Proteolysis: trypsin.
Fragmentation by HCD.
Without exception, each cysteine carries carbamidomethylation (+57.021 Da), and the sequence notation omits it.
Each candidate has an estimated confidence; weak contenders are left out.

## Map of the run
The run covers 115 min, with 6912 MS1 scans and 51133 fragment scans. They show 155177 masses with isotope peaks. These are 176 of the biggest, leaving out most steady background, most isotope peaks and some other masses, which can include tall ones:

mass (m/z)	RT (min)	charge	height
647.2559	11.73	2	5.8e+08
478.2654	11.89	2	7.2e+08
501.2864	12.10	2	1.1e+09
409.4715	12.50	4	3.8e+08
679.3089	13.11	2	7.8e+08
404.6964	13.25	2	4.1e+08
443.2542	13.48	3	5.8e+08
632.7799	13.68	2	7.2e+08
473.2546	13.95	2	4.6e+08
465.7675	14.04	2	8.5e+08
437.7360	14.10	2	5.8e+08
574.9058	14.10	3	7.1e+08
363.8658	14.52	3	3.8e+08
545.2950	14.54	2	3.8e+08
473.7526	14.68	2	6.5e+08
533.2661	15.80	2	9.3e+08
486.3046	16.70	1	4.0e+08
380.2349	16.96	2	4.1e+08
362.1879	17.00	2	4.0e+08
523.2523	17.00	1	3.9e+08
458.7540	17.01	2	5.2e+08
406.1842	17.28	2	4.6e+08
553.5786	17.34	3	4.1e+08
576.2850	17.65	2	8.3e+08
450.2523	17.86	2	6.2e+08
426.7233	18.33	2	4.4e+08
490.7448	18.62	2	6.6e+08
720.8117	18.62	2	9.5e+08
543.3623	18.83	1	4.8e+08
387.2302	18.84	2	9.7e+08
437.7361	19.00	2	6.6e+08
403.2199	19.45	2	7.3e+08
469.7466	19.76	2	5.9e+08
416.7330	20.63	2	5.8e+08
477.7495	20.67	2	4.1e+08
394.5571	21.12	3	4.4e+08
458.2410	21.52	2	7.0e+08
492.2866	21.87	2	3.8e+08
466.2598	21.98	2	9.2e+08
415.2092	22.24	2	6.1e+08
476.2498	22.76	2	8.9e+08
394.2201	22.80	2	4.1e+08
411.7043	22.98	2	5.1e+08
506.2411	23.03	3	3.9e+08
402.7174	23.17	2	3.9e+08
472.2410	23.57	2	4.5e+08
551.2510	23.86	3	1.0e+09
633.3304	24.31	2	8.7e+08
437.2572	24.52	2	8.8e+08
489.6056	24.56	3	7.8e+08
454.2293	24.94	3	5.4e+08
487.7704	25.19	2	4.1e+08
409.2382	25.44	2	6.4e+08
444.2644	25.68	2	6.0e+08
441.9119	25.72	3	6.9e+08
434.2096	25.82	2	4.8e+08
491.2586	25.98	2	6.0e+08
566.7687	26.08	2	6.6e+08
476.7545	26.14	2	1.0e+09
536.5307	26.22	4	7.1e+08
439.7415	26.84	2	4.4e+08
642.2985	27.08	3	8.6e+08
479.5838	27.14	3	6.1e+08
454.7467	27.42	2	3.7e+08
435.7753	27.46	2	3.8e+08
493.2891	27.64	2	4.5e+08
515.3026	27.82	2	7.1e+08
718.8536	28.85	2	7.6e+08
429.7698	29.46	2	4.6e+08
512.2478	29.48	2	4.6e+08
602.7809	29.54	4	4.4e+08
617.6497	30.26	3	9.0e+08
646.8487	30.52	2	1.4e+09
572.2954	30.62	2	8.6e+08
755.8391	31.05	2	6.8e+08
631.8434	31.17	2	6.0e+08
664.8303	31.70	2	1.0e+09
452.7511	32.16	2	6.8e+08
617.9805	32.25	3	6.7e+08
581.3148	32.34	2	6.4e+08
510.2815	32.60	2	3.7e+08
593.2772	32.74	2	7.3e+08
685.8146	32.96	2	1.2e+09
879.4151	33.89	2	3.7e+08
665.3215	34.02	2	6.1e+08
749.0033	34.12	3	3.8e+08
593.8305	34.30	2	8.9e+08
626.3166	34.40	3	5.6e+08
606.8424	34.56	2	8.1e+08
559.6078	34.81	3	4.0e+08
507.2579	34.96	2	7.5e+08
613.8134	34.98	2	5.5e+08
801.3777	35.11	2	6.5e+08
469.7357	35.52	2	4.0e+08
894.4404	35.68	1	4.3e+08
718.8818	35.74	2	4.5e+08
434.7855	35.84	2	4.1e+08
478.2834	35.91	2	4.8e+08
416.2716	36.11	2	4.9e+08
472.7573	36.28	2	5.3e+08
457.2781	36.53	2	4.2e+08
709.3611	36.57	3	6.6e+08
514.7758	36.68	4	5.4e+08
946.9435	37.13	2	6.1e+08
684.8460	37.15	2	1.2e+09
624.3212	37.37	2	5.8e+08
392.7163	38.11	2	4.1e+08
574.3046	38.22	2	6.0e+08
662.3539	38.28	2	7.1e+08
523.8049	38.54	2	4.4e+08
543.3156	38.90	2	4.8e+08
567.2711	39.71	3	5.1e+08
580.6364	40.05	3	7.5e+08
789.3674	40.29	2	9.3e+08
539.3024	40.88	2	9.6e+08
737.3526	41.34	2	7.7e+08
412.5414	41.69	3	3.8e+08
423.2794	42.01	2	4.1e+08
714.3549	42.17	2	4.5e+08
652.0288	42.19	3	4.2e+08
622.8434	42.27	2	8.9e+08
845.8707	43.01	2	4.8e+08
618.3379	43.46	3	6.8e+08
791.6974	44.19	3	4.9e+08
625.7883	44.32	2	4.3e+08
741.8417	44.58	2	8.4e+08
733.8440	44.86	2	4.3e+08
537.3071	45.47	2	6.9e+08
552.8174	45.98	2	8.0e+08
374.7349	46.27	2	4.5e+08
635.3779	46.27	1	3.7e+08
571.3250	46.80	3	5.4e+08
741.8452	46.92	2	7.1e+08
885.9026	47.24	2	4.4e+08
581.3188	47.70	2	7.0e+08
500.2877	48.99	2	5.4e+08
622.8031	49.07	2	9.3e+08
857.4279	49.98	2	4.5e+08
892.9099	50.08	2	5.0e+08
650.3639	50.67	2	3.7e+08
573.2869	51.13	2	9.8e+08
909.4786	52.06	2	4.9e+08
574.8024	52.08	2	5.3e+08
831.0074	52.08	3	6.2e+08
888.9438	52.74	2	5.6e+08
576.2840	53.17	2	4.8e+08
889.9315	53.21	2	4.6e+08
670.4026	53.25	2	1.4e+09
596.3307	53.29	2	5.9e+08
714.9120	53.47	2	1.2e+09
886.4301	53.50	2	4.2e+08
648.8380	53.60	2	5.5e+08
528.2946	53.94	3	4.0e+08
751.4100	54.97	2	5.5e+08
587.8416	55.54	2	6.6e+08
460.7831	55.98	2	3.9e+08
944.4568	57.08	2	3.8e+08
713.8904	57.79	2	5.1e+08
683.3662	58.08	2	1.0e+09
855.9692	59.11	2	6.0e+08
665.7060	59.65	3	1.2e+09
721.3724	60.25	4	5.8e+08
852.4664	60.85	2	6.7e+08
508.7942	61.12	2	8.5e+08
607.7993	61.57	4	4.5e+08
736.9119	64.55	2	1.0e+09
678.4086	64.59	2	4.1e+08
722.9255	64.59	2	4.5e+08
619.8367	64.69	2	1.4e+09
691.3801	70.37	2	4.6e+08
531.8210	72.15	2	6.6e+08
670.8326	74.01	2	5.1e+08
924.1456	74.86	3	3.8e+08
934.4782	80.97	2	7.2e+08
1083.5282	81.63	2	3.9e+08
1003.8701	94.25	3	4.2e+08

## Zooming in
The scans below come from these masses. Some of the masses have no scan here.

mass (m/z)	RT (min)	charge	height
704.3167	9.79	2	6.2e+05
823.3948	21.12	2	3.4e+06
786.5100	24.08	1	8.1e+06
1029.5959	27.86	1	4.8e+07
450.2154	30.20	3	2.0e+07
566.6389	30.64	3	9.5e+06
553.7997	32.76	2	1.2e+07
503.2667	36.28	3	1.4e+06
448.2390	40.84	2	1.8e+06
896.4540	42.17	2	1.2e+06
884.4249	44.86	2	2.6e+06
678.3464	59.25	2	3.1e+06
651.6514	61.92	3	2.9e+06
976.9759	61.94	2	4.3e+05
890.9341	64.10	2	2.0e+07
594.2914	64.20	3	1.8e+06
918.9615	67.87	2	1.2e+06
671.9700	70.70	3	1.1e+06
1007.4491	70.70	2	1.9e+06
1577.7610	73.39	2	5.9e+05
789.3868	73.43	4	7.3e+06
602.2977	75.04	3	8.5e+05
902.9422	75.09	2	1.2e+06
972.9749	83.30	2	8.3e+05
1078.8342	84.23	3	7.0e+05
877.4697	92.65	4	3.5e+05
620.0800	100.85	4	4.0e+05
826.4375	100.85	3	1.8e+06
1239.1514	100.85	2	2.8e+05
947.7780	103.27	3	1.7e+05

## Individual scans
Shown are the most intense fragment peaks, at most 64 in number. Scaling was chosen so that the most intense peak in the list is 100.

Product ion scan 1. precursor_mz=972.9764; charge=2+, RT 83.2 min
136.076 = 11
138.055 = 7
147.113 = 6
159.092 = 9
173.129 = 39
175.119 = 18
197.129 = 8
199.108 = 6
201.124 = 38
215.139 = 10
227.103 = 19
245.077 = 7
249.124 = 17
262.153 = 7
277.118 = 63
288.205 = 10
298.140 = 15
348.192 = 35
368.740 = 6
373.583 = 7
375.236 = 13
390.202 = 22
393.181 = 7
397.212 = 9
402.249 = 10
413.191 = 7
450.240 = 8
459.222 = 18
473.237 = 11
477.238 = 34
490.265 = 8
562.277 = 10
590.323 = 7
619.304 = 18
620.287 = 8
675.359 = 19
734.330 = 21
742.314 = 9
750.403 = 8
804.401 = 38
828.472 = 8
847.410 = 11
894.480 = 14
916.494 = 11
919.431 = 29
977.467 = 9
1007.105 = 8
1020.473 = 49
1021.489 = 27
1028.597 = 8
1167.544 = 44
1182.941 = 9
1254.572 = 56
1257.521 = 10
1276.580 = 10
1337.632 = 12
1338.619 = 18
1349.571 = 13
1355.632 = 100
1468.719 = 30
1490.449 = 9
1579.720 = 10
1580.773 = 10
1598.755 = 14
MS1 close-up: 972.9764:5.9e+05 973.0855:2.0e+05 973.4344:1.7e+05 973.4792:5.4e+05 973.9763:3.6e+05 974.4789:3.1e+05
Ions assigned:
* 175.119 = y1
* 288.205 = y2
* 402.249 = y3
* 562.277 = y4
* 675.359 = y5
* 804.401 = y6
* 919.431 = y7
* 1020.473 = y8
* 1167.544 = y9
* 1254.572 = y10
* 1355.632 = y11
* 1468.719 = y12
* 201.124 = b2
* 348.192 = b3
* 477.238 = b4
* 590.323 = b5
* 1337.632 = y11-H2O
* 1338.619 = y11-NH3
* 1579.720 = y13-H2O
* 459.222 = b4-H2O
* 173.129 = a2
* 197.129 = int(IT-H2O)
* 215.139 = int(IT)
* 245.077 = int(DE)
* 249.124 = int(FT)
* 277.118 = int(FE)
* 390.202 = int(IFE)
Call: SIFEITSFTDELCNLR
ID confidence: near certain

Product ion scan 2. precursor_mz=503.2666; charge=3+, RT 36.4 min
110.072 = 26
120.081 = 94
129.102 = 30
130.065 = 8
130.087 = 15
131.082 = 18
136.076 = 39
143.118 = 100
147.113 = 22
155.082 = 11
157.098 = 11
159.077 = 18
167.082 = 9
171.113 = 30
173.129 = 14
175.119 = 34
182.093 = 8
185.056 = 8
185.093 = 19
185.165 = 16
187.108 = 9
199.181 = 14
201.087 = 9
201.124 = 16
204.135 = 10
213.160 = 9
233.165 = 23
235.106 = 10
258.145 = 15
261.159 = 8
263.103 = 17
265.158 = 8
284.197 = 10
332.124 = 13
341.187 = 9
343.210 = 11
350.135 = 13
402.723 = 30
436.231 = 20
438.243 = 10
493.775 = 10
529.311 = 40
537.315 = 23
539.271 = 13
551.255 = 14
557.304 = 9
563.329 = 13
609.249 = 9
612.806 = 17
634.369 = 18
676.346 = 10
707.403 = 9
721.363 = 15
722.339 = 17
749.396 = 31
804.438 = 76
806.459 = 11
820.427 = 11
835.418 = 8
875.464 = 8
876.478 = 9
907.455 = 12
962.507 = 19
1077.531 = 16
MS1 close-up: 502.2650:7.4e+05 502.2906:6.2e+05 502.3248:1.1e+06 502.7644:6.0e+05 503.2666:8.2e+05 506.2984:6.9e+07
Ions assigned:
* 147.113 = y1
* 204.135 = y2
* 804.438 = y7
* 402.723 = y7(2+)
* 438.243 = y8(2+)
* 962.507 = y9
* 1077.531 = y10
* 539.271 = y10(2+)
* 612.806 = y11(2+)
* 171.113 = b2
* 284.197 = b3
* 129.102 = y1-H2O
* 130.087 = y1-NH3
* 187.108 = y2-NH3
* 143.118 = a2
* 131.082 = int(SA-CO)
* 157.098 = int(PS-CO)
* 159.077 = int(SA)
* 167.082 = int(PS-H2O)
* 185.093 = int(PS)
* 233.165 = int(IF-CO)
* 235.106 = int(FD-CO)
* 261.159 = int(IF)
* 263.103 = int(FD)
* 332.124 = int(FDS-H2O)
* 350.135 = int(FDS)
* 120.081 = imm(F)
* 136.076 = imm(Y)
Call: GIIFDSAPSRPYGK
ID confidence: very likely

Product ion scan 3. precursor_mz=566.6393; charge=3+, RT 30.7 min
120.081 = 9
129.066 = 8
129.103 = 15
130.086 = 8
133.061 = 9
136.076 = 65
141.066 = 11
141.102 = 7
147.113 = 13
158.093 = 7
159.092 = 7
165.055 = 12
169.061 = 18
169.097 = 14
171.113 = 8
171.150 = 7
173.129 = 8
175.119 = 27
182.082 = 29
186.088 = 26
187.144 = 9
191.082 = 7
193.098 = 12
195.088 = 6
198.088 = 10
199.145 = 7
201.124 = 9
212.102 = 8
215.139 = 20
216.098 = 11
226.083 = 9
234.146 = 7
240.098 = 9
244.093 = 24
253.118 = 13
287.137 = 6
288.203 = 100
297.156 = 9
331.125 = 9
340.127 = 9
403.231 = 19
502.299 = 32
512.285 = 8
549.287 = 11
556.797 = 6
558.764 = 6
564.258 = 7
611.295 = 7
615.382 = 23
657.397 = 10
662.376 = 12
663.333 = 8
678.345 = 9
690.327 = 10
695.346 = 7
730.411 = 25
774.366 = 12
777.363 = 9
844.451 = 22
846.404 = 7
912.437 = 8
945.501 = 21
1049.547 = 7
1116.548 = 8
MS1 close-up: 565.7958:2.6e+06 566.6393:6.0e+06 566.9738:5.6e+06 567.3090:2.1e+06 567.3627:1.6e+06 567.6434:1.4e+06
Ions assigned:
* 147.113 = y1
* 512.285 = y4
* 1049.547 = b10
* 129.103 = y1-H2O
* 130.086 = y1-NH3
* 215.139 = a2
Call: LEGHVLTIEGHHEVK
ID confidence: toss-up

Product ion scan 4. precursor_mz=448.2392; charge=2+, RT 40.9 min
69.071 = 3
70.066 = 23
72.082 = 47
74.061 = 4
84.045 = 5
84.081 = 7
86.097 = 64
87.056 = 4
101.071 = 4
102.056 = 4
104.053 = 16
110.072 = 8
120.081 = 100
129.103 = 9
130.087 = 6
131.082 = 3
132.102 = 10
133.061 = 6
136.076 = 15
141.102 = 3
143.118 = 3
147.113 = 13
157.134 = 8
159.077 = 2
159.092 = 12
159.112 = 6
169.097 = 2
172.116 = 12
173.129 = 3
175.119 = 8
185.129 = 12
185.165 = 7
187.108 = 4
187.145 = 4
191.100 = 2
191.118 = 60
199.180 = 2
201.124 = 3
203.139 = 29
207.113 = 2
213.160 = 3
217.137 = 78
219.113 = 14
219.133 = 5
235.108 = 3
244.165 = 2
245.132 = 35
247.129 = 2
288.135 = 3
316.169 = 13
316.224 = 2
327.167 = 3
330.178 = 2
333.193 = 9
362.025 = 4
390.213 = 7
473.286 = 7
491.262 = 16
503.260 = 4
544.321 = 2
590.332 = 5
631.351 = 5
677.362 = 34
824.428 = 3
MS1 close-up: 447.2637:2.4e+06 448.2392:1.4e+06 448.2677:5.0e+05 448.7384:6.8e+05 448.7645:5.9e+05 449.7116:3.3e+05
Ions assigned:
* 147.113 = y1
* 333.193 = y2
* 390.213 = y3
* 491.262 = y4
* 590.332 = y5
* 677.362 = y6
* 824.428 = y7
* 219.113 = b2
* 129.103 = y1-H2O
* 130.087 = y1-NH3
* 316.169 = y2-NH3
* 330.178 = y6-H2O(2+)
* 288.135 = b3-H2O
* 191.118 = a2
* 131.082 = int(TG-CO)
* 159.077 = int(TG)
* 159.112 = int(SV-CO)
* 169.097 = int(SV-H2O)
* 173.129 = int(VT-CO)
* 187.108 = int(SV)
* 201.124 = int(VT)
* 207.113 = int(FS-CO)
* 235.108 = int(FS)
* 72.082 = imm(V)
* 74.061 = imm(T)
* 84.081 = imm(K-NH3)
* 120.081 = imm(F)
* 159.092 = imm(W)
Call: AFSVTGWK
ID confidence: near certain

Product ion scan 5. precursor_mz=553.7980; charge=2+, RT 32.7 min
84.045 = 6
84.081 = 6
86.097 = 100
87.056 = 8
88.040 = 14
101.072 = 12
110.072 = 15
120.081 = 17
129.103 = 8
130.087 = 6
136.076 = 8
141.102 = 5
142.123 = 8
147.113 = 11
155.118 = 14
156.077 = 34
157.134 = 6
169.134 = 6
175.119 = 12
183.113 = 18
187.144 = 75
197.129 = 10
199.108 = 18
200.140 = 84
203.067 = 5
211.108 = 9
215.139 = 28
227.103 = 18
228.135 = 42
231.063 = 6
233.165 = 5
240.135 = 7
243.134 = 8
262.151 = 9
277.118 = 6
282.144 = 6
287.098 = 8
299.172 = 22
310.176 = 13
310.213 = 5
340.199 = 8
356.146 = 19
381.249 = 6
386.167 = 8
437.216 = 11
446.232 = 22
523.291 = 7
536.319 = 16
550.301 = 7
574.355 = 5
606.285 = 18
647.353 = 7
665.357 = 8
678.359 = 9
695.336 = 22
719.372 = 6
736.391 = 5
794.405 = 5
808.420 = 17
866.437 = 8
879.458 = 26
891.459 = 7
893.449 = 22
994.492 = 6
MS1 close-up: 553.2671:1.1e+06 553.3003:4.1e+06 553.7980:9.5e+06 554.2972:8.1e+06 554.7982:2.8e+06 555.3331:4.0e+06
Ions assigned:
* 147.113 = y1
* 310.176 = y2
* 523.291 = y4
* 695.336 = y6
* 808.420 = y7
* 879.458 = y8
* 228.135 = b2
* 299.172 = b3
* 129.103 = y1-H2O
* 130.087 = y1-NH3
* 211.108 = b2-NH3
* 282.144 = b3-NH3
* 87.056 = a1
* 200.140 = a2
* 287.098 = int(GDN)
* 386.167 = int(GDNV)
* 84.081 = imm(K-NH3)
* 86.097 = imm(L/I)
* 88.040 = imm(D)
* 136.076 = imm(Y)
Call: NLAIGDNVYK
ID confidence: near certain

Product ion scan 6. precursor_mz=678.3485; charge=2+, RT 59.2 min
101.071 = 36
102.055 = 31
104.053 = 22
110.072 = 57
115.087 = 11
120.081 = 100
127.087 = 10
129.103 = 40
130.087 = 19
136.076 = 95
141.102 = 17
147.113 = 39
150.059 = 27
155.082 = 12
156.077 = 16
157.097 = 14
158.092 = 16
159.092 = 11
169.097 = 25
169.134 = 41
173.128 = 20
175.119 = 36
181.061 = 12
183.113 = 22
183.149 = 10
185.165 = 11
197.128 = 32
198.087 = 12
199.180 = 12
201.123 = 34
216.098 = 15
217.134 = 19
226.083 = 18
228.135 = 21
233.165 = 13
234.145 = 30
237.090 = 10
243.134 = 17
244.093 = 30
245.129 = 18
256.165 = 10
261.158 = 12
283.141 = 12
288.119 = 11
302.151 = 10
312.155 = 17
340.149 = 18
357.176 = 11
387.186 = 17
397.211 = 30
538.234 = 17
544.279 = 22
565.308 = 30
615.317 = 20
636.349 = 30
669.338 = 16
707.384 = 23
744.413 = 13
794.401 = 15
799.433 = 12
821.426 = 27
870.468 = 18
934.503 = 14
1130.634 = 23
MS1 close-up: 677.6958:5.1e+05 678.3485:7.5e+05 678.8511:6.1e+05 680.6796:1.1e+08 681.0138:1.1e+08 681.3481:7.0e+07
Ions assigned:
* 147.113 = y1
* 234.145 = y2
* 397.211 = y3
* 544.279 = y4
* 615.317 = y5
* 799.433 = y7
* 870.468 = y8
* 244.093 = b2
* 357.176 = b3
* 129.103 = y1-H2O
* 130.087 = y1-NH3
* 226.083 = b2-H2O
* 340.149 = b3-NH3
* 794.401 = b8-H2O
* 101.071 = a1
* 216.098 = a2
* 669.338 = precursor-H2O(2+)
* 256.165 = int(AAL)
* 102.055 = imm(E)
* 120.081 = imm(F)
* 136.076 = imm(Y)
Call: QDLEAALAFYSK
ID confidence: near certain
Looks chimeric with: VTADVGVTSAPVINAAGVFSR/3 at m/z 677.70, with y1 175.119, b2 201.123, b4 387.186, y5 565.308, y6 636.349, y7 707.384, y8 821.426, y11 1130.634

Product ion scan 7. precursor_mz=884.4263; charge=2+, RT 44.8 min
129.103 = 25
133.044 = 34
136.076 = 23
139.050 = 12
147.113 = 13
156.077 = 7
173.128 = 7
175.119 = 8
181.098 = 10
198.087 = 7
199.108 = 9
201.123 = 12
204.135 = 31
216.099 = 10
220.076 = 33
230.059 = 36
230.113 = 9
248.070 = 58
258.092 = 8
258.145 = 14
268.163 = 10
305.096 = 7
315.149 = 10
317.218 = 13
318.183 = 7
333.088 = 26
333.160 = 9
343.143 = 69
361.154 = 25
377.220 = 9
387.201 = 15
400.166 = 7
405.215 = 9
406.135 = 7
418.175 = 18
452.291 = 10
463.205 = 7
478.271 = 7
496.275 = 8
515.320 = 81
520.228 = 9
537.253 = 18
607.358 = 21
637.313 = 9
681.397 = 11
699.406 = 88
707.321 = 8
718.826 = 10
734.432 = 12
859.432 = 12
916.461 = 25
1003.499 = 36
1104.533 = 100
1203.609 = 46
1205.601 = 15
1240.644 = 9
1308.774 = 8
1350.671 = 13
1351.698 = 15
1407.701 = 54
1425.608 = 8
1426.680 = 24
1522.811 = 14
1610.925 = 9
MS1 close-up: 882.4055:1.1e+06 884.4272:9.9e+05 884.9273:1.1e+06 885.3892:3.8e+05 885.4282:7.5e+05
Ions assigned:
* 147.113 = y1
* 204.135 = y2
* 317.218 = y3
* 515.320 = y5
* 699.406 = y7
* 859.432 = y8
* 916.461 = y9
* 1003.499 = y10
* 1104.533 = y11
* 1203.609 = y12
* 1350.671 = y13
* 1407.701 = y14
* 248.070 = b2
* 361.154 = b3
* 418.175 = b4
* 129.103 = y1-H2O
* 681.397 = y7-H2O
* 230.059 = b2-H2O
* 343.143 = b3-H2O
* 400.166 = b4-H2O
* 133.044 = a1
* 220.076 = a2
* 333.160 = a3
* 173.128 = int(SI-CO)
* 181.098 = int(PT-H2O)
* 199.108 = int(PT)
* 201.123 = int(SI)
* 258.092 = int(CP)
* 258.145 = int(SIG)
* 318.183 = int(IGF)
* 405.215 = int(SIGF)
* 496.275 = int(PSPTL)
Call: CSIGFVTSGCPSPTLGK
ID confidence: near certain

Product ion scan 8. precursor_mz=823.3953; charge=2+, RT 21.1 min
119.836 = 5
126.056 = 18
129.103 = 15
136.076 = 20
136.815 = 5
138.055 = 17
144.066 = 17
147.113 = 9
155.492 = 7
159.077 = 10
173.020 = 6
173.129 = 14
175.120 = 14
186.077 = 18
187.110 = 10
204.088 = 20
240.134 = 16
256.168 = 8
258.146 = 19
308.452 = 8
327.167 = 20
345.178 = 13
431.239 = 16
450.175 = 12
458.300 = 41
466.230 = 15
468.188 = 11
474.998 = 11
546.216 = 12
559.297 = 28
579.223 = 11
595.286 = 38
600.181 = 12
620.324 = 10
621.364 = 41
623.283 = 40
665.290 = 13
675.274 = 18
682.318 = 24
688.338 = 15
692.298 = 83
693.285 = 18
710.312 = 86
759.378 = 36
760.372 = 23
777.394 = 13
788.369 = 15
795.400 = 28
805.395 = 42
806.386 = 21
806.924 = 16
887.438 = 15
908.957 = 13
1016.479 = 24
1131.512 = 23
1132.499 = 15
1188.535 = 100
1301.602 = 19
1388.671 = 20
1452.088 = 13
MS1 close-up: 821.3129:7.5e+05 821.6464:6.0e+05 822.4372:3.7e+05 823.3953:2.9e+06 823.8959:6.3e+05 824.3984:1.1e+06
Ions assigned:
* 175.120 = y1
* 431.239 = y3
* 559.297 = y4
* 688.338 = y5
* 759.378 = y6
* 887.438 = y7
* 1016.479 = y8
* 1131.512 = y9
* 1188.535 = y10
* 1301.602 = y11
* 159.077 = b2
* 258.146 = b3
* 345.178 = b4
* 240.134 = b3-H2O
* 327.167 = b4-H2O
Call: ASVSLGDEQAEQQQR
ID confidence: near certain

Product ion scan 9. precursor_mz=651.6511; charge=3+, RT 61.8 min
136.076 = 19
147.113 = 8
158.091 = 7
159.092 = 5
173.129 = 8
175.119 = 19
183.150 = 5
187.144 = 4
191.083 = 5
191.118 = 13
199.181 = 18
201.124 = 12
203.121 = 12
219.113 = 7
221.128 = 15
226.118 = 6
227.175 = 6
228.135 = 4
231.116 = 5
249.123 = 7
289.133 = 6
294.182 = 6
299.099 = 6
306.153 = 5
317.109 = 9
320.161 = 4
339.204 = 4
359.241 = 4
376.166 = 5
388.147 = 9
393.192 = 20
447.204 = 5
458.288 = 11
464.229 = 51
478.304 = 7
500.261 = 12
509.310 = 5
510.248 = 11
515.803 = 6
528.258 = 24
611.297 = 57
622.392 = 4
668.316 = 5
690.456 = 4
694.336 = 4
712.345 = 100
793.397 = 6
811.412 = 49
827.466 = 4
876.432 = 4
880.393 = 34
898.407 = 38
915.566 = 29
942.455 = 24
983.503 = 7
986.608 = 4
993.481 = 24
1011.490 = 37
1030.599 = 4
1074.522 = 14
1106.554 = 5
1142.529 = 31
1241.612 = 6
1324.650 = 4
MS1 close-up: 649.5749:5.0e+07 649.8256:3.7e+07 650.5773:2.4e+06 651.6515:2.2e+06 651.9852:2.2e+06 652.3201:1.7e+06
Ions assigned:
* 175.119 = y1
* 393.192 = y3
* 464.229 = y4
* 611.297 = y5
* 712.345 = y6
* 811.412 = y7
* 942.455 = y8
* 219.113 = b2
* 528.258 = b5
* 898.407 = b9
* 1011.490 = b10
* 1142.529 = b11
* 158.091 = y1-NH3
* 289.133 = y2-NH3
* 376.166 = y3-NH3
* 447.204 = y4-NH3
* 694.336 = y6-H2O
* 793.397 = y7-H2O
* 510.248 = b5-H2O
* 880.393 = b9-H2O
* 993.481 = b10-H2O
* 191.118 = a2
* 500.261 = a5
* 173.129 = int(SI-CO)
* 201.124 = int(SI)
* 203.121 = int(MV-CO)
* 221.128 = int(TF-CO)
* 231.116 = int(MV)
* 249.123 = int(TF)
* 320.161 = int(FAT)
Call: AFATHPDASIMVTFASMR
ID confidence: near certain

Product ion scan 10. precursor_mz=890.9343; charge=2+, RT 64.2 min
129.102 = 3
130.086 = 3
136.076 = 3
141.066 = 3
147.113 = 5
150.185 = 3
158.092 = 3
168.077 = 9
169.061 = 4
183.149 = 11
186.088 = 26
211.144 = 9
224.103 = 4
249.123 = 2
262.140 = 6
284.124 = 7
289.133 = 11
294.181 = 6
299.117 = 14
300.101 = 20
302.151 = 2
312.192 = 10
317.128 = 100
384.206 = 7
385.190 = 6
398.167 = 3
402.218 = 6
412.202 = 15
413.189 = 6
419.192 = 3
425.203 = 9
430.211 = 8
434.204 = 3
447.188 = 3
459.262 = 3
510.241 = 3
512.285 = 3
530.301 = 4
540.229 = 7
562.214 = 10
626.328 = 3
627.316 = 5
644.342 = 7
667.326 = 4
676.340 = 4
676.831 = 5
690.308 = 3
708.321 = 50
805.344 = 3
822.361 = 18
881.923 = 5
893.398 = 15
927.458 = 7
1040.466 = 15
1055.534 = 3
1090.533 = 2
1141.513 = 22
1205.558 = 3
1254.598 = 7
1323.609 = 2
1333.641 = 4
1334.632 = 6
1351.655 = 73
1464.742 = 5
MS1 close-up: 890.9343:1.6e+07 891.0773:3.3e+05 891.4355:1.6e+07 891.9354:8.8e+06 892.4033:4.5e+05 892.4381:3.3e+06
Ions assigned:
* 147.113 = y1
* 262.140 = y2
* 425.203 = y3
* 540.229 = y4
* 708.321 = y6
* 822.361 = y7
* 893.398 = y8
* 1040.466 = y9
* 1141.513 = y10
* 1254.598 = y11
* 1351.655 = y12
* 1464.742 = y13
* 186.088 = b2
* 317.128 = b3
* 430.211 = b4
* 129.102 = y1-H2O
* 130.086 = y1-NH3
* 690.308 = y6-H2O
* 805.344 = y7-NH3
* 1333.641 = y12-H2O
* 1334.632 = y12-NH3
* 667.326 = y12-H2O(2+)
* 168.077 = b2-H2O
* 169.061 = b2-NH3
* 299.117 = b3-H2O
* 300.101 = b3-NH3
* 412.202 = b4-H2O
* 413.189 = b4-NH3
* 510.241 = b5-NH3
* 1055.534 = b10-H2O
* 158.092 = a2
* 289.133 = a3
* 402.218 = a4
* 881.923 = precursor-H2O(2+)
* 183.149 = int(LP-CO)
* 211.144 = int(LP)
* 249.123 = int(TF)
* 284.124 = int(PAD)
* 294.181 = int(PLT-H2O)
* 302.151 = int(GML)
* 312.192 = int(PLT)
* 398.167 = int(NPAD)
* 434.204 = int(TFAN)
* 447.188 = int(PADY)
* 459.262 = int(PLTF)
* 530.301 = int(PLTFA)
* 562.214 = int(PADYD)
* 644.342 = int(PLTFAN)
* 136.076 = imm(Y)
Call: QGMLPLTFANPADYDK
ID confidence: near certain

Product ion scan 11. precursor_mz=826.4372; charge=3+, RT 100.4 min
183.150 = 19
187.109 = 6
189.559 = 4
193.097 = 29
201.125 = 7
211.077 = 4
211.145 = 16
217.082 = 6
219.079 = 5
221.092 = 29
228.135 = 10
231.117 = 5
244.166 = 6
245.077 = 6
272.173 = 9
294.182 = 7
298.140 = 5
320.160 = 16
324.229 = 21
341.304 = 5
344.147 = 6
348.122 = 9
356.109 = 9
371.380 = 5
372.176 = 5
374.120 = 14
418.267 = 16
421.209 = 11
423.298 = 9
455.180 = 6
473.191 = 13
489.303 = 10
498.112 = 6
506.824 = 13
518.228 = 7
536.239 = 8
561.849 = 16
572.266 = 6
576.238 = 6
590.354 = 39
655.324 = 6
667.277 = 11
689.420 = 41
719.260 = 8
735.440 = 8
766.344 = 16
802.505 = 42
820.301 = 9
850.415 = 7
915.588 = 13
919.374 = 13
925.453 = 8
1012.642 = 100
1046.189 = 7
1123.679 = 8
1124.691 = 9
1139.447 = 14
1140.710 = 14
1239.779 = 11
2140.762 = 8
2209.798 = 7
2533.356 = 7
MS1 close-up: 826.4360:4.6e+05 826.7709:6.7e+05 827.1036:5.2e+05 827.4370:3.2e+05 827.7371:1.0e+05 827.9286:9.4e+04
Ions assigned:
* 418.267 = y4
* 489.303 = y5
* 590.354 = y6
* 689.420 = y7
* 802.505 = y8
* 915.588 = y9
* 1012.642 = y10
* 506.824 = y10(2+)
* 1140.710 = y11
* 1239.779 = y12
* 221.092 = b2
* 320.160 = b3
* 421.209 = b4
* 536.239 = b5
* 667.277 = b6
* 766.344 = b7
* 1139.447 = b10
* 201.125 = y4-NH3(2+)
* 1123.679 = y11-NH3
* 561.849 = y11-H2O(2+)
* 518.228 = b5-H2O
* 193.097 = a2
* 183.150 = int(PL-CO)
* 211.145 = int(PL)
* 217.082 = int(TD)
* 228.135 = int(VQ)
* 231.117 = int(MV)
* 245.077 = int(ED)
* 324.229 = int(PLL)
* 344.147 = int(EDV)
* 348.122 = int(TDM)
* 356.109 = int(EED-H2O)
* 374.120 = int(EED)
* 423.298 = int(PLLV)
* 473.191 = int(VEED)
* 1124.691 = y11-NH3 isotope
Call: GYVTDMVEEDVVQPLLVTASAIK
ID confidence: near certain

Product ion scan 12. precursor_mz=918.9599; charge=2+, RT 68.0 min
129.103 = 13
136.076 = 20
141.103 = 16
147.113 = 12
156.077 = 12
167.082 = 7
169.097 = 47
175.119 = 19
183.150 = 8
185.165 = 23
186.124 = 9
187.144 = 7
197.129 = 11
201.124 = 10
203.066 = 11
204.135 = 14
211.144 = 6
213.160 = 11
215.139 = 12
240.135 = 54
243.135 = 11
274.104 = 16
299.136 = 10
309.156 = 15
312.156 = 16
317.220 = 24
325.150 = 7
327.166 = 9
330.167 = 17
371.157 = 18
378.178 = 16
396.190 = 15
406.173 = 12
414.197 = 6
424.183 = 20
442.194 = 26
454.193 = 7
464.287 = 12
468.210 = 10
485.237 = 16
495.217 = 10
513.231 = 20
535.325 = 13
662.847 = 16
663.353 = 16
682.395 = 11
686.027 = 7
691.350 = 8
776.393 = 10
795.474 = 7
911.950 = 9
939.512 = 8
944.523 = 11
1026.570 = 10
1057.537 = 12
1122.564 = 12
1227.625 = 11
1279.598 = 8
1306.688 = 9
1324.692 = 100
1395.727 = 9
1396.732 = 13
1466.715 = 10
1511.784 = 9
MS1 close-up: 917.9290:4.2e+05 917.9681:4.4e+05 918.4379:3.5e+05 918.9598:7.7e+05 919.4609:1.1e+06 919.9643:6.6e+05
Ions assigned:
* 147.113 = y1
* 204.135 = y2
* 317.220 = y3
* 464.287 = y4
* 535.325 = y5
* 682.395 = y6
* 795.474 = y7
* 1026.570 = y10
* 1324.692 = y13
* 662.847 = y13(2+)
* 1395.727 = y14
* 203.066 = b2
* 274.104 = b3
* 371.157 = b4
* 442.194 = b5
* 513.231 = b6
* 129.103 = y1-H2O
* 186.124 = y2-H2O
* 1306.688 = y13-H2O
* 424.183 = b5-H2O
* 495.217 = b6-H2O
* 414.197 = a5
* 485.237 = a6
* 240.135 = int(APA)
* 299.136 = int(PSN)
* 327.166 = int(AAPS)
* 663.353 = y13(2+) isotope
* 1396.732 = y14 isotope
Call: SDAPAAPSNSGSLFAFLGK
ID confidence: near certain

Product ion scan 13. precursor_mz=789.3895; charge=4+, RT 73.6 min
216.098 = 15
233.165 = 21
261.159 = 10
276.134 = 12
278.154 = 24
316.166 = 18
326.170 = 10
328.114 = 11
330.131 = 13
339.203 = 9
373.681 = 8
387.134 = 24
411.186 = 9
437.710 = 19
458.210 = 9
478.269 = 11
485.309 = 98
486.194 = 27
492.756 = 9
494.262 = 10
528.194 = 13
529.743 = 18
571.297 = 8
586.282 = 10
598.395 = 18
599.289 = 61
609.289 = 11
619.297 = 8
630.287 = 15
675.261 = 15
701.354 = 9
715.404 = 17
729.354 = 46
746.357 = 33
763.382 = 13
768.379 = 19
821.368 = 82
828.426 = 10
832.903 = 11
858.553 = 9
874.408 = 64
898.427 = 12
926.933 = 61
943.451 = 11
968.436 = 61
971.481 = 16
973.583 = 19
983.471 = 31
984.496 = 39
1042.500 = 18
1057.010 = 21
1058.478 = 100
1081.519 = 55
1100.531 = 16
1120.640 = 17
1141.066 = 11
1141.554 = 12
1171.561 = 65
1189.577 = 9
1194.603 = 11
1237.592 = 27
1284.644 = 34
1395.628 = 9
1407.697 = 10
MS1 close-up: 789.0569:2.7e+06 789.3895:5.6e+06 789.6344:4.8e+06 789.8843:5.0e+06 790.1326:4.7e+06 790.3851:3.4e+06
Ions assigned:
* 278.154 = y2
* 478.269 = y4
* 1100.531 = y9
* 1237.592 = y10
* 619.297 = y10(2+)
* 1407.697 = y12
* 768.379 = y14(2+)
* 832.903 = y15(2+)
* 898.427 = y16(2+)
* 926.933 = y17(2+)
* 983.471 = y18(2+)
* 1057.010 = y19(2+)
* 1141.066 = y21(2+)
* 387.134 = b3
* 486.194 = b4
* 599.289 = b5
* 746.357 = b6
* 874.408 = b7
* 971.481 = b8
* 1042.500 = b9
* 1189.577 = b10
* 1171.561 = b10-H2O
* 1284.644 = b11-H2O
* 458.210 = a4
* 216.098 = int(QS)
* 233.165 = int(LF-CO)
* 261.159 = int(LF)
* 276.134 = int(FQ)
* 316.166 = int(PAF)
* 326.170 = int(PEV)
Call: CPEVLFQPAFIGMEGAGIHETTYQSIMK
ID confidence: very likely
Looks chimeric with: DRETGAVVDDLIIFPDDAEFK/3 at m/z 789.06, with y4 494.262, y5 609.289, b6 630.287, b7 729.354, y7 821.368, b8 828.426, b9 943.451, y8 968.436, b10 1058.478, y9 1081.519, y10 1194.603

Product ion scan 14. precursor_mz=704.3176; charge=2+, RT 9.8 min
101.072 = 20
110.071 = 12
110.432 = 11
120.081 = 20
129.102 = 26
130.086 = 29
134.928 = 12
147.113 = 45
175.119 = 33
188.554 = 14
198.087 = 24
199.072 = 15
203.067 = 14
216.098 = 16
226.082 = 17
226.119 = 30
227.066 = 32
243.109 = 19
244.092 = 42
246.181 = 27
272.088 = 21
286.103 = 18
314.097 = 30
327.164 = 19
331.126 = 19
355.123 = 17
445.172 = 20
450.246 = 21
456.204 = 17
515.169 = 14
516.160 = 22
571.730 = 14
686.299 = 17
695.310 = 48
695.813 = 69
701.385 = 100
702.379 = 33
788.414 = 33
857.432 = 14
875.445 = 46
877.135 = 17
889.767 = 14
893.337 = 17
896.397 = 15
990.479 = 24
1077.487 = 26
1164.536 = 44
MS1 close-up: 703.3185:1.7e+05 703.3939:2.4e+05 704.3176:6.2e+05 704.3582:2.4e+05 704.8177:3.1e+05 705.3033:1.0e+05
Ions assigned:
* 147.113 = y1
* 246.181 = y2
* 701.385 = y6
* 788.414 = y7
* 875.445 = y8
* 990.479 = y9
* 1164.536 = y11
* 244.092 = b2
* 331.126 = b3
* 129.102 = y1-H2O
* 130.086 = y1-NH3
* 857.432 = y8-H2O
* 226.082 = b2-H2O
* 227.066 = b2-NH3
* 314.097 = b3-NH3
* 515.169 = b5-H2O
* 516.160 = b5-NH3
* 101.072 = a1
* 216.098 = a2
* 695.310 = precursor-H2O(2+)
* 203.067 = int(DS)
* 226.119 = int(PQ)
* 327.164 = int(PQT)
* 695.813 = precursor-H2O(2+) isotope
Call: QDSSDSSPQTEVK
ID confidence: near certain

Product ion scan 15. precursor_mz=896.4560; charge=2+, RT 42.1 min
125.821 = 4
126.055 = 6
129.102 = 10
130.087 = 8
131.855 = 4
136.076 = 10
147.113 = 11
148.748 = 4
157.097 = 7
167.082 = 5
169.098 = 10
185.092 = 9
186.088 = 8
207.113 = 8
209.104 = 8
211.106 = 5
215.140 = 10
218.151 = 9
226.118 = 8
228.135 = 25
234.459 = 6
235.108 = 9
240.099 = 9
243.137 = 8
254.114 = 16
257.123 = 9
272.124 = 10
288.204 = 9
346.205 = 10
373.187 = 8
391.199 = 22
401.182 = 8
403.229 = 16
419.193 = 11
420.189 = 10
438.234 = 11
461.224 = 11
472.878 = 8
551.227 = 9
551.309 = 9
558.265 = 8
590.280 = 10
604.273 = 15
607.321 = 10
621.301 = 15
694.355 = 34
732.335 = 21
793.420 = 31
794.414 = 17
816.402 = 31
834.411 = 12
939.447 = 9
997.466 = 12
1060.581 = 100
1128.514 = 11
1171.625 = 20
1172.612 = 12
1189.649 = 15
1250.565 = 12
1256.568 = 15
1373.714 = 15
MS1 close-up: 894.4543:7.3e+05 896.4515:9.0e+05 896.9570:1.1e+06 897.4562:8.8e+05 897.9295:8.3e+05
Ions assigned:
* 147.113 = y1
* 218.151 = y2
* 346.205 = y4
* 403.229 = y5
* 607.321 = y7
* 694.355 = y8
* 793.420 = y9
* 1060.581 = y12
* 1373.714 = y15
* 185.092 = b2
* 272.124 = b3
* 419.193 = b4
* 604.273 = b6
* 732.335 = b7
* 129.102 = y1-H2O
* 130.087 = y1-NH3
* 438.234 = y10-NH3(2+)
* 1171.625 = y13-NH3
* 167.082 = b2-H2O
* 254.114 = b3-H2O
* 401.182 = b4-H2O
* 157.097 = a2
* 391.199 = a4
* 169.098 = int(PA)
* 186.088 = int(GQ)
* 207.113 = int(SF-CO)
* 226.118 = int(QP)
* 235.108 = int(SF)
* 257.123 = int(QQ)
* 420.189 = int(SFGQ)
Call: PSSFGQQPAVVSGFGGAAK
ID confidence: near certain

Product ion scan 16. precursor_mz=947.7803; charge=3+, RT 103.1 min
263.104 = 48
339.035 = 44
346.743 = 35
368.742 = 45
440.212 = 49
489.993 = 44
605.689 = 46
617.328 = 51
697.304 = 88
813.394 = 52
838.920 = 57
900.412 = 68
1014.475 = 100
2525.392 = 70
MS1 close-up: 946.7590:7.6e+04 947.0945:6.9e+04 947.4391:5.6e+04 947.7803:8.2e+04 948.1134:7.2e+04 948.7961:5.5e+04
Ions assigned:
* 813.394 = y6
* 900.412 = y7
* 1014.475 = y8
* 263.104 = b2
* 697.304 = y5-NH3
* 440.212 = int(PGGLD)
Call: FDTPGGLDDIFDAFTTLNSVNDFYR with an M+1 precursor
ID confidence: toss-up

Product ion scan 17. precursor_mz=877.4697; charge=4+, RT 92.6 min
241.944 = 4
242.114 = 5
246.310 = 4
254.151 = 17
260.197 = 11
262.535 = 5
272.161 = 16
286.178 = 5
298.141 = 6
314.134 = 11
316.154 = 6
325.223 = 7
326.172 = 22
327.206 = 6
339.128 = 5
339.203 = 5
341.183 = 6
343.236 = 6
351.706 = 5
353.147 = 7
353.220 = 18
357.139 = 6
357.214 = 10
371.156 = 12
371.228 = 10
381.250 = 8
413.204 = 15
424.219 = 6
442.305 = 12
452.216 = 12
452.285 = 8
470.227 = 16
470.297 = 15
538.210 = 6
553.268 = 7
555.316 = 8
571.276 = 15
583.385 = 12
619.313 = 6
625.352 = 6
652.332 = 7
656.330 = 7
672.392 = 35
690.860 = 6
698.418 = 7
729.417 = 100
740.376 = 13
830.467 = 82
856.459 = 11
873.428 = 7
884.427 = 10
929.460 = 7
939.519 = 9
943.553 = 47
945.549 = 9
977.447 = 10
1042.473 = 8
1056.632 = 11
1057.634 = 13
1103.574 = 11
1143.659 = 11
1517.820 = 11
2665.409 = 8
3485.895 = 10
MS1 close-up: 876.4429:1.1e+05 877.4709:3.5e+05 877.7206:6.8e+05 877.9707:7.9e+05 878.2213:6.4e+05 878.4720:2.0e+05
Ions assigned:
* 260.197 = y2
* 672.392 = y6
* 729.417 = y7
* 830.467 = y8
* 943.553 = y9
* 1056.632 = y10
* 1143.659 = y11
* 1517.820 = y15
* 272.161 = b3
* 371.228 = b4
* 470.297 = b5
* 583.385 = b6
* 698.418 = b7
* 254.151 = b3-H2O
* 353.220 = b4-H2O
* 452.285 = b5-H2O
* 939.519 = b10-H2O
* 343.236 = a4
* 442.305 = a5
* 242.114 = int(SGP)
* 286.178 = int(SVV)
* 298.141 = int(IDS-H2O)
* 314.134 = int(PTD)
* 316.154 = int(IDS)
* 326.172 = int(PID)
* 357.214 = int(ASVV)
* 371.156 = int(GPTD)
* 413.204 = int(PIDS)
* 1057.634 = y10 isotope
Call: LASVVIDGTTYTSGPIDSIVDTGTSLLTGPTDVIK
ID confidence: very likely

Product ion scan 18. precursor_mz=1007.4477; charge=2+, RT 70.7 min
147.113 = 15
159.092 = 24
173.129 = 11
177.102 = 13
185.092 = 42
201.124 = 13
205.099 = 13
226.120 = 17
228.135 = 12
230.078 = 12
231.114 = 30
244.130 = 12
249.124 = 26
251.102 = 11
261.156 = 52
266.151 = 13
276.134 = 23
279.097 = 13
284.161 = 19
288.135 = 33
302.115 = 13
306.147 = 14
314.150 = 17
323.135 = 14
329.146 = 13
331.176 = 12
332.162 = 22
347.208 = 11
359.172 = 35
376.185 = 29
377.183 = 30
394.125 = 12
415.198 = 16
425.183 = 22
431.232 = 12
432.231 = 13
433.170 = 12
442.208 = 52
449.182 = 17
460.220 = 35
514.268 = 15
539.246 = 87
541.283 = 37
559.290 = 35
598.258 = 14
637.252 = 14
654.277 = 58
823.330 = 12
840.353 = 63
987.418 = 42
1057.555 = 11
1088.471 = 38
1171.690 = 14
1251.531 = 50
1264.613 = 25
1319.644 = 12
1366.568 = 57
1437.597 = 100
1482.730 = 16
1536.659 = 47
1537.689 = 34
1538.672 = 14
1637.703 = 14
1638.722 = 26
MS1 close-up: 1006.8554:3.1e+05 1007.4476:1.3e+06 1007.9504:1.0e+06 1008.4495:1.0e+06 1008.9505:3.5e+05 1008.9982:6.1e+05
Ions assigned:
* 147.113 = y1
* 261.156 = y2
* 376.185 = y3
* 539.246 = y4
* 654.277 = y5
* 840.353 = y6
* 987.418 = y7
* 1088.471 = y8
* 1251.531 = y9
* 1366.568 = y10
* 1437.597 = y11
* 1536.659 = y12
* 1637.703 = y13
* 276.134 = b3
* 377.183 = b4
* 1638.722 = b14
* 244.130 = y2-NH3
* 637.252 = y5-NH3
* 823.330 = y6-NH3
* 359.172 = b4-H2O
* 460.220 = b5-H2O
* 559.290 = b6-H2O
* 173.129 = int(TV-CO)
* 177.102 = int(GF-CO)
* 201.124 = int(TV)
* 205.099 = int(GF)
* 230.078 = int(DN)
* 231.114 = int(FT-H2O)
* 249.124 = int(FT)
* 251.102 = int(DY-CO)
* 279.097 = int(DY)
* 288.135 = int(GFT-H2O)
* 302.115 = int(WD)
* 306.147 = int(GFT)
* 394.125 = int(DYD)
* 449.182 = int(FWD)
* 159.092 = imm(W)
Call: AGFTTVADYTFWDYDNK
ID confidence: near certain

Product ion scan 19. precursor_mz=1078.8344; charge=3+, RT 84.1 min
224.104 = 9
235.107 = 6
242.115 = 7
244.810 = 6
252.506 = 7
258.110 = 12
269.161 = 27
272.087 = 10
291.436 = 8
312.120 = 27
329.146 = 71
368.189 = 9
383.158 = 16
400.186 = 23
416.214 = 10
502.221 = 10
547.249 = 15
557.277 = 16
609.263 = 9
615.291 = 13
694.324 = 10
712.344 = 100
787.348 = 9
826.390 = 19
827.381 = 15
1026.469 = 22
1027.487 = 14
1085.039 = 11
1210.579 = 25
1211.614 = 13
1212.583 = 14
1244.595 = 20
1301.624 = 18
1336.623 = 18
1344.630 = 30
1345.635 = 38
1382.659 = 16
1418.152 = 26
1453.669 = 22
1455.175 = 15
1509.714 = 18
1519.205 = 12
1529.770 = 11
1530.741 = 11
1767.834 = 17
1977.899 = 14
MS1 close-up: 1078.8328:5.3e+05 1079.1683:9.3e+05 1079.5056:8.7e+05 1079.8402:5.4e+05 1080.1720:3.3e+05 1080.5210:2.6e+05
Ions assigned:
* 269.161 = y2
* 615.291 = y6
* 712.344 = y7
* 826.390 = y8
* 1026.469 = y10
* 1210.579 = y12
* 1382.659 = y14
* 1529.770 = y15
* 1767.834 = y17
* 1344.630 = y26(2+)
* 1453.669 = y28(2+)
* 329.146 = b3
* 400.186 = b4
* 547.249 = b5
* 1418.152 = b28(2+)
* 694.324 = y7-H2O
* 312.120 = b3-NH3
* 383.158 = b4-NH3
* 787.348 = b8-H2O
* 224.104 = int(PGS-H2O)
* 235.107 = int(FS)
* 242.115 = int(PGS)
* 258.110 = int(QE)
* 557.277 = int(PGSAML)
Call: AQEAFSNGDFDTALTHFTAAIEANPGSAMLH
ID confidence: very likely

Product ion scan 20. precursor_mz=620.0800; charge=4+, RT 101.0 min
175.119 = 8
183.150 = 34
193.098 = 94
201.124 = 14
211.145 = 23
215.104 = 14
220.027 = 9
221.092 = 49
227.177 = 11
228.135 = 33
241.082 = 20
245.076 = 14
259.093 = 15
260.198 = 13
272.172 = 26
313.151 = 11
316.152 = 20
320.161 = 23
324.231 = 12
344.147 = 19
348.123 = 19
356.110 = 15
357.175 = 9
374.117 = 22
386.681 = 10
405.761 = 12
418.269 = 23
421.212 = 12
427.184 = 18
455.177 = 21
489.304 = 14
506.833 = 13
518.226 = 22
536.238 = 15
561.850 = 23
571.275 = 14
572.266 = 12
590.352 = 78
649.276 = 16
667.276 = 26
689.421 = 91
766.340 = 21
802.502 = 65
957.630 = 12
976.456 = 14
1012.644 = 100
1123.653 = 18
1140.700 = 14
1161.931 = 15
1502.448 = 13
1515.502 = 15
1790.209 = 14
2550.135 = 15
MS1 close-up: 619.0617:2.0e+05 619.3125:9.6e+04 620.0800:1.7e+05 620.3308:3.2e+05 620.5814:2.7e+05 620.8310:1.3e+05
Same neutral mass as scan 11, at another charge. Recurring here: that scan's b7, y4, y5, y6, y7, y8, y10 and y11.
Ions assigned:
* 260.198 = y2
* 418.269 = y4
* 489.304 = y5
* 590.352 = y6
* 689.421 = y7
* 802.502 = y8
* 1012.644 = y10
* 1140.700 = y11
* 221.092 = b2
* 320.161 = b3
* 421.212 = b4
* 536.238 = b5
* 667.276 = b6
* 766.340 = b7
* 201.124 = y4-NH3(2+)
* 561.850 = y11-H2O(2+)
* 518.226 = b5-H2O
* 649.276 = b6-H2O
* 193.098 = a2
* 183.150 = int(PL-CO)
* 211.145 = int(PL)
* 215.104 = int(DV)
* 227.177 = int(LL)
* 228.135 = int(VQ)
* 241.082 = int(EE-H2O)
* 245.076 = int(ED)
* 259.093 = int(EE)
* 316.152 = int(VTD)
* 324.231 = int(PLL)
* 344.147 = int(EDV)
* 348.123 = int(TDM)
* 356.110 = int(EED-H2O)
* 374.117 = int(EED)
Call: GYVTDMVEEDVVQPLLVTASAIK
ID confidence: near certain

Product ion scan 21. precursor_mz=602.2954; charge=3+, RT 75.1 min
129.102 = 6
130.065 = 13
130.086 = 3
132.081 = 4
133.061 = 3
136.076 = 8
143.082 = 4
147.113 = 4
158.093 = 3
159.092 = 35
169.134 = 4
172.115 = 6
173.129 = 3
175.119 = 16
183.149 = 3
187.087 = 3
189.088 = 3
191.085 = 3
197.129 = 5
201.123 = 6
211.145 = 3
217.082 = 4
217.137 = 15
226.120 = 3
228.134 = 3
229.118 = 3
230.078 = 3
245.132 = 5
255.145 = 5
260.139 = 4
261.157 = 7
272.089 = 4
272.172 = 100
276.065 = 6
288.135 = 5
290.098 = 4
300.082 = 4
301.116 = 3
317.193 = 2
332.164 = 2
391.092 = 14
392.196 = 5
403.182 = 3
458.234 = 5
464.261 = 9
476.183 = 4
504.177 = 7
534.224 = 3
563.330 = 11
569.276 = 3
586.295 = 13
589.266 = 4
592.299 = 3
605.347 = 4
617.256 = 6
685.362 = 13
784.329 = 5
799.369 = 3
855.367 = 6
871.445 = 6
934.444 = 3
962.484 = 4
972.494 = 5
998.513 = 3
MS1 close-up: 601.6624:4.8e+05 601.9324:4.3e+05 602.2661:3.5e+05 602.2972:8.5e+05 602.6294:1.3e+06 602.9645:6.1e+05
Ions assigned:
* 175.119 = y1
* 272.172 = y2
* 458.234 = y4
* 586.295 = y5
* 685.362 = y6
* 871.445 = y7
* 972.494 = y8
* 245.132 = b2
* 332.164 = b3
* 534.224 = b5
* 158.093 = y1-NH3
* 255.145 = y2-NH3
* 217.137 = a2
* 173.129 = int(LS-CO)
* 201.123 = int(LS)
* 228.134 = int(VQ)
* 229.118 = int(DL)
* 260.139 = int(WT-CO)
* 272.089 = int(SSD-H2O)
* 288.135 = int(WT)
* 290.098 = int(SSD)
* 403.182 = int(LSSD)
* 159.092 = imm(W)
Call: MLSSDLWTWVQADPR
ID confidence: near certain
Looks chimeric with: DCDILLSMADNYMNK/3 at m/z 601.60, with y1 147.113, y2 261.157, b2 276.065, b3 391.092, y3 392.196, b4 504.177, b5 617.256, y6 784.329, y7 855.367

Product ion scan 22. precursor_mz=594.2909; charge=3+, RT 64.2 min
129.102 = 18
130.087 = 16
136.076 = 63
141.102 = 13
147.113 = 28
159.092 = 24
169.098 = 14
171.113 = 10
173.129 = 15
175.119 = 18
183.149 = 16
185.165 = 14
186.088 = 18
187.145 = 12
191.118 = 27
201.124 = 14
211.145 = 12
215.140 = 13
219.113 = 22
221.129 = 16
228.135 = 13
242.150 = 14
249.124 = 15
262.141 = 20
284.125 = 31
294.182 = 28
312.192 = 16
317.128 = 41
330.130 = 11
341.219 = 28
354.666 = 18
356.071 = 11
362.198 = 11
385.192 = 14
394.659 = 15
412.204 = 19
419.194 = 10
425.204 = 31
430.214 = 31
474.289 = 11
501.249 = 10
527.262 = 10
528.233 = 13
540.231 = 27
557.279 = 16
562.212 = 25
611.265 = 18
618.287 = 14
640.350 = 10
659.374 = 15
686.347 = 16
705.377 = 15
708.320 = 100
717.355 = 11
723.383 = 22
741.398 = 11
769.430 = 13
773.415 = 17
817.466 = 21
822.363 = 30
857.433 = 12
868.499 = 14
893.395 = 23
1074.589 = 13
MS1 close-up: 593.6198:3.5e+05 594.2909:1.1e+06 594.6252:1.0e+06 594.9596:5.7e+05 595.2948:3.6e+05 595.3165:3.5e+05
The same neutral mass as scan 10, at another charge and at about the same time. Recurring here: that scan's b4, y1, y2, y3, y4, y6, y7 and y8.
Ions assigned:
* 147.113 = y1
* 262.141 = y2
* 425.204 = y3
* 540.231 = y4
* 611.265 = y5
* 708.320 = y6
* 354.666 = y6(2+)
* 822.363 = y7
* 893.395 = y8
* 186.088 = b2
* 317.128 = b3
* 430.214 = b4
* 527.262 = b5
* 640.350 = b6
* 741.398 = b7
* 129.102 = y1-H2O
* 130.087 = y1-NH3
* 412.204 = b4-H2O
* 723.383 = b7-H2O
* 141.102 = int(PA-CO)
* 169.098 = int(PA)
* 183.149 = int(LP-CO)
* 187.145 = int(LT-CO)
* 191.118 = int(FA-CO)
* 211.145 = int(LP)
* 215.140 = int(LT)
* 219.113 = int(FA)
* 221.129 = int(TF-CO)
* 249.124 = int(TF)
* 284.125 = int(PAD)
* 294.182 = int(PLT-H2O)
* 312.192 = int(PLT)
* 562.212 = int(PADYD)
* 136.076 = imm(Y)
Call: QGMLPLTFANPADYDK
ID confidence: near certain

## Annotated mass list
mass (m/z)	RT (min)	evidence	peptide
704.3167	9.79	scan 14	QDSSDSSPQTEVK
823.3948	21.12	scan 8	ASVSLGDEQAEQQQR
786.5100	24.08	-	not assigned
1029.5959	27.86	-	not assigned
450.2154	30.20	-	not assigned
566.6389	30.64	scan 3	LEGHVLTIEGHHEVK (uncertain)
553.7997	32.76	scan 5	NLAIGDNVYK
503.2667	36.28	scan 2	GIIFDSAPSRPYGK
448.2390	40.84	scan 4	AFSVTGWK
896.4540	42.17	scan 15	PSSFGQQPAVVSGFGGAAK
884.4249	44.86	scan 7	CSIGFVTSGCPSPTLGK
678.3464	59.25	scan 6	QDLEAALAFYSK
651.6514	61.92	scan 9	AFATHPDASIMVTFASMR
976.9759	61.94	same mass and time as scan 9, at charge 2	AFATHPDASIMVTFASMR
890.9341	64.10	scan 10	QGMLPLTFANPADYDK
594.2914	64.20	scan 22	QGMLPLTFANPADYDK
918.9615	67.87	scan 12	SDAPAAPSNSGSLFAFLGK
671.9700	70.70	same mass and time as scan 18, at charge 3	AGFTTVADYTFWDYDNK
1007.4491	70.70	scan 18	AGFTTVADYTFWDYDNK
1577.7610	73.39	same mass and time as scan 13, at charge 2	CPEVLFQPAFIGMEGAGIHETTYQSIMK
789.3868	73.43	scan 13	CPEVLFQPAFIGMEGAGIHETTYQSIMK
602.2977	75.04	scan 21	MLSSDLWTWVQADPR
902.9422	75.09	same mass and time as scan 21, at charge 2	MLSSDLWTWVQADPR
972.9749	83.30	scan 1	SIFEITSFTDELCNLR
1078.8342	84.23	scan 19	AQEAFSNGDFDTALTHFTAAIEANPGSAMLH
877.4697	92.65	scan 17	LASVVIDGTTYTSGPIDSIVDTGTSLLTGPTDVIK
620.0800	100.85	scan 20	GYVTDMVEEDVVQPLLVTASAIK
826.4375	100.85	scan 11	GYVTDMVEEDVVQPLLVTASAIK
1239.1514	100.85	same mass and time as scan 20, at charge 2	GYVTDMVEEDVVQPLLVTASAIK
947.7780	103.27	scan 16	FDTPGGLDDIFDAFTTLNSVNDFYR with an M+1 precursor (uncertain)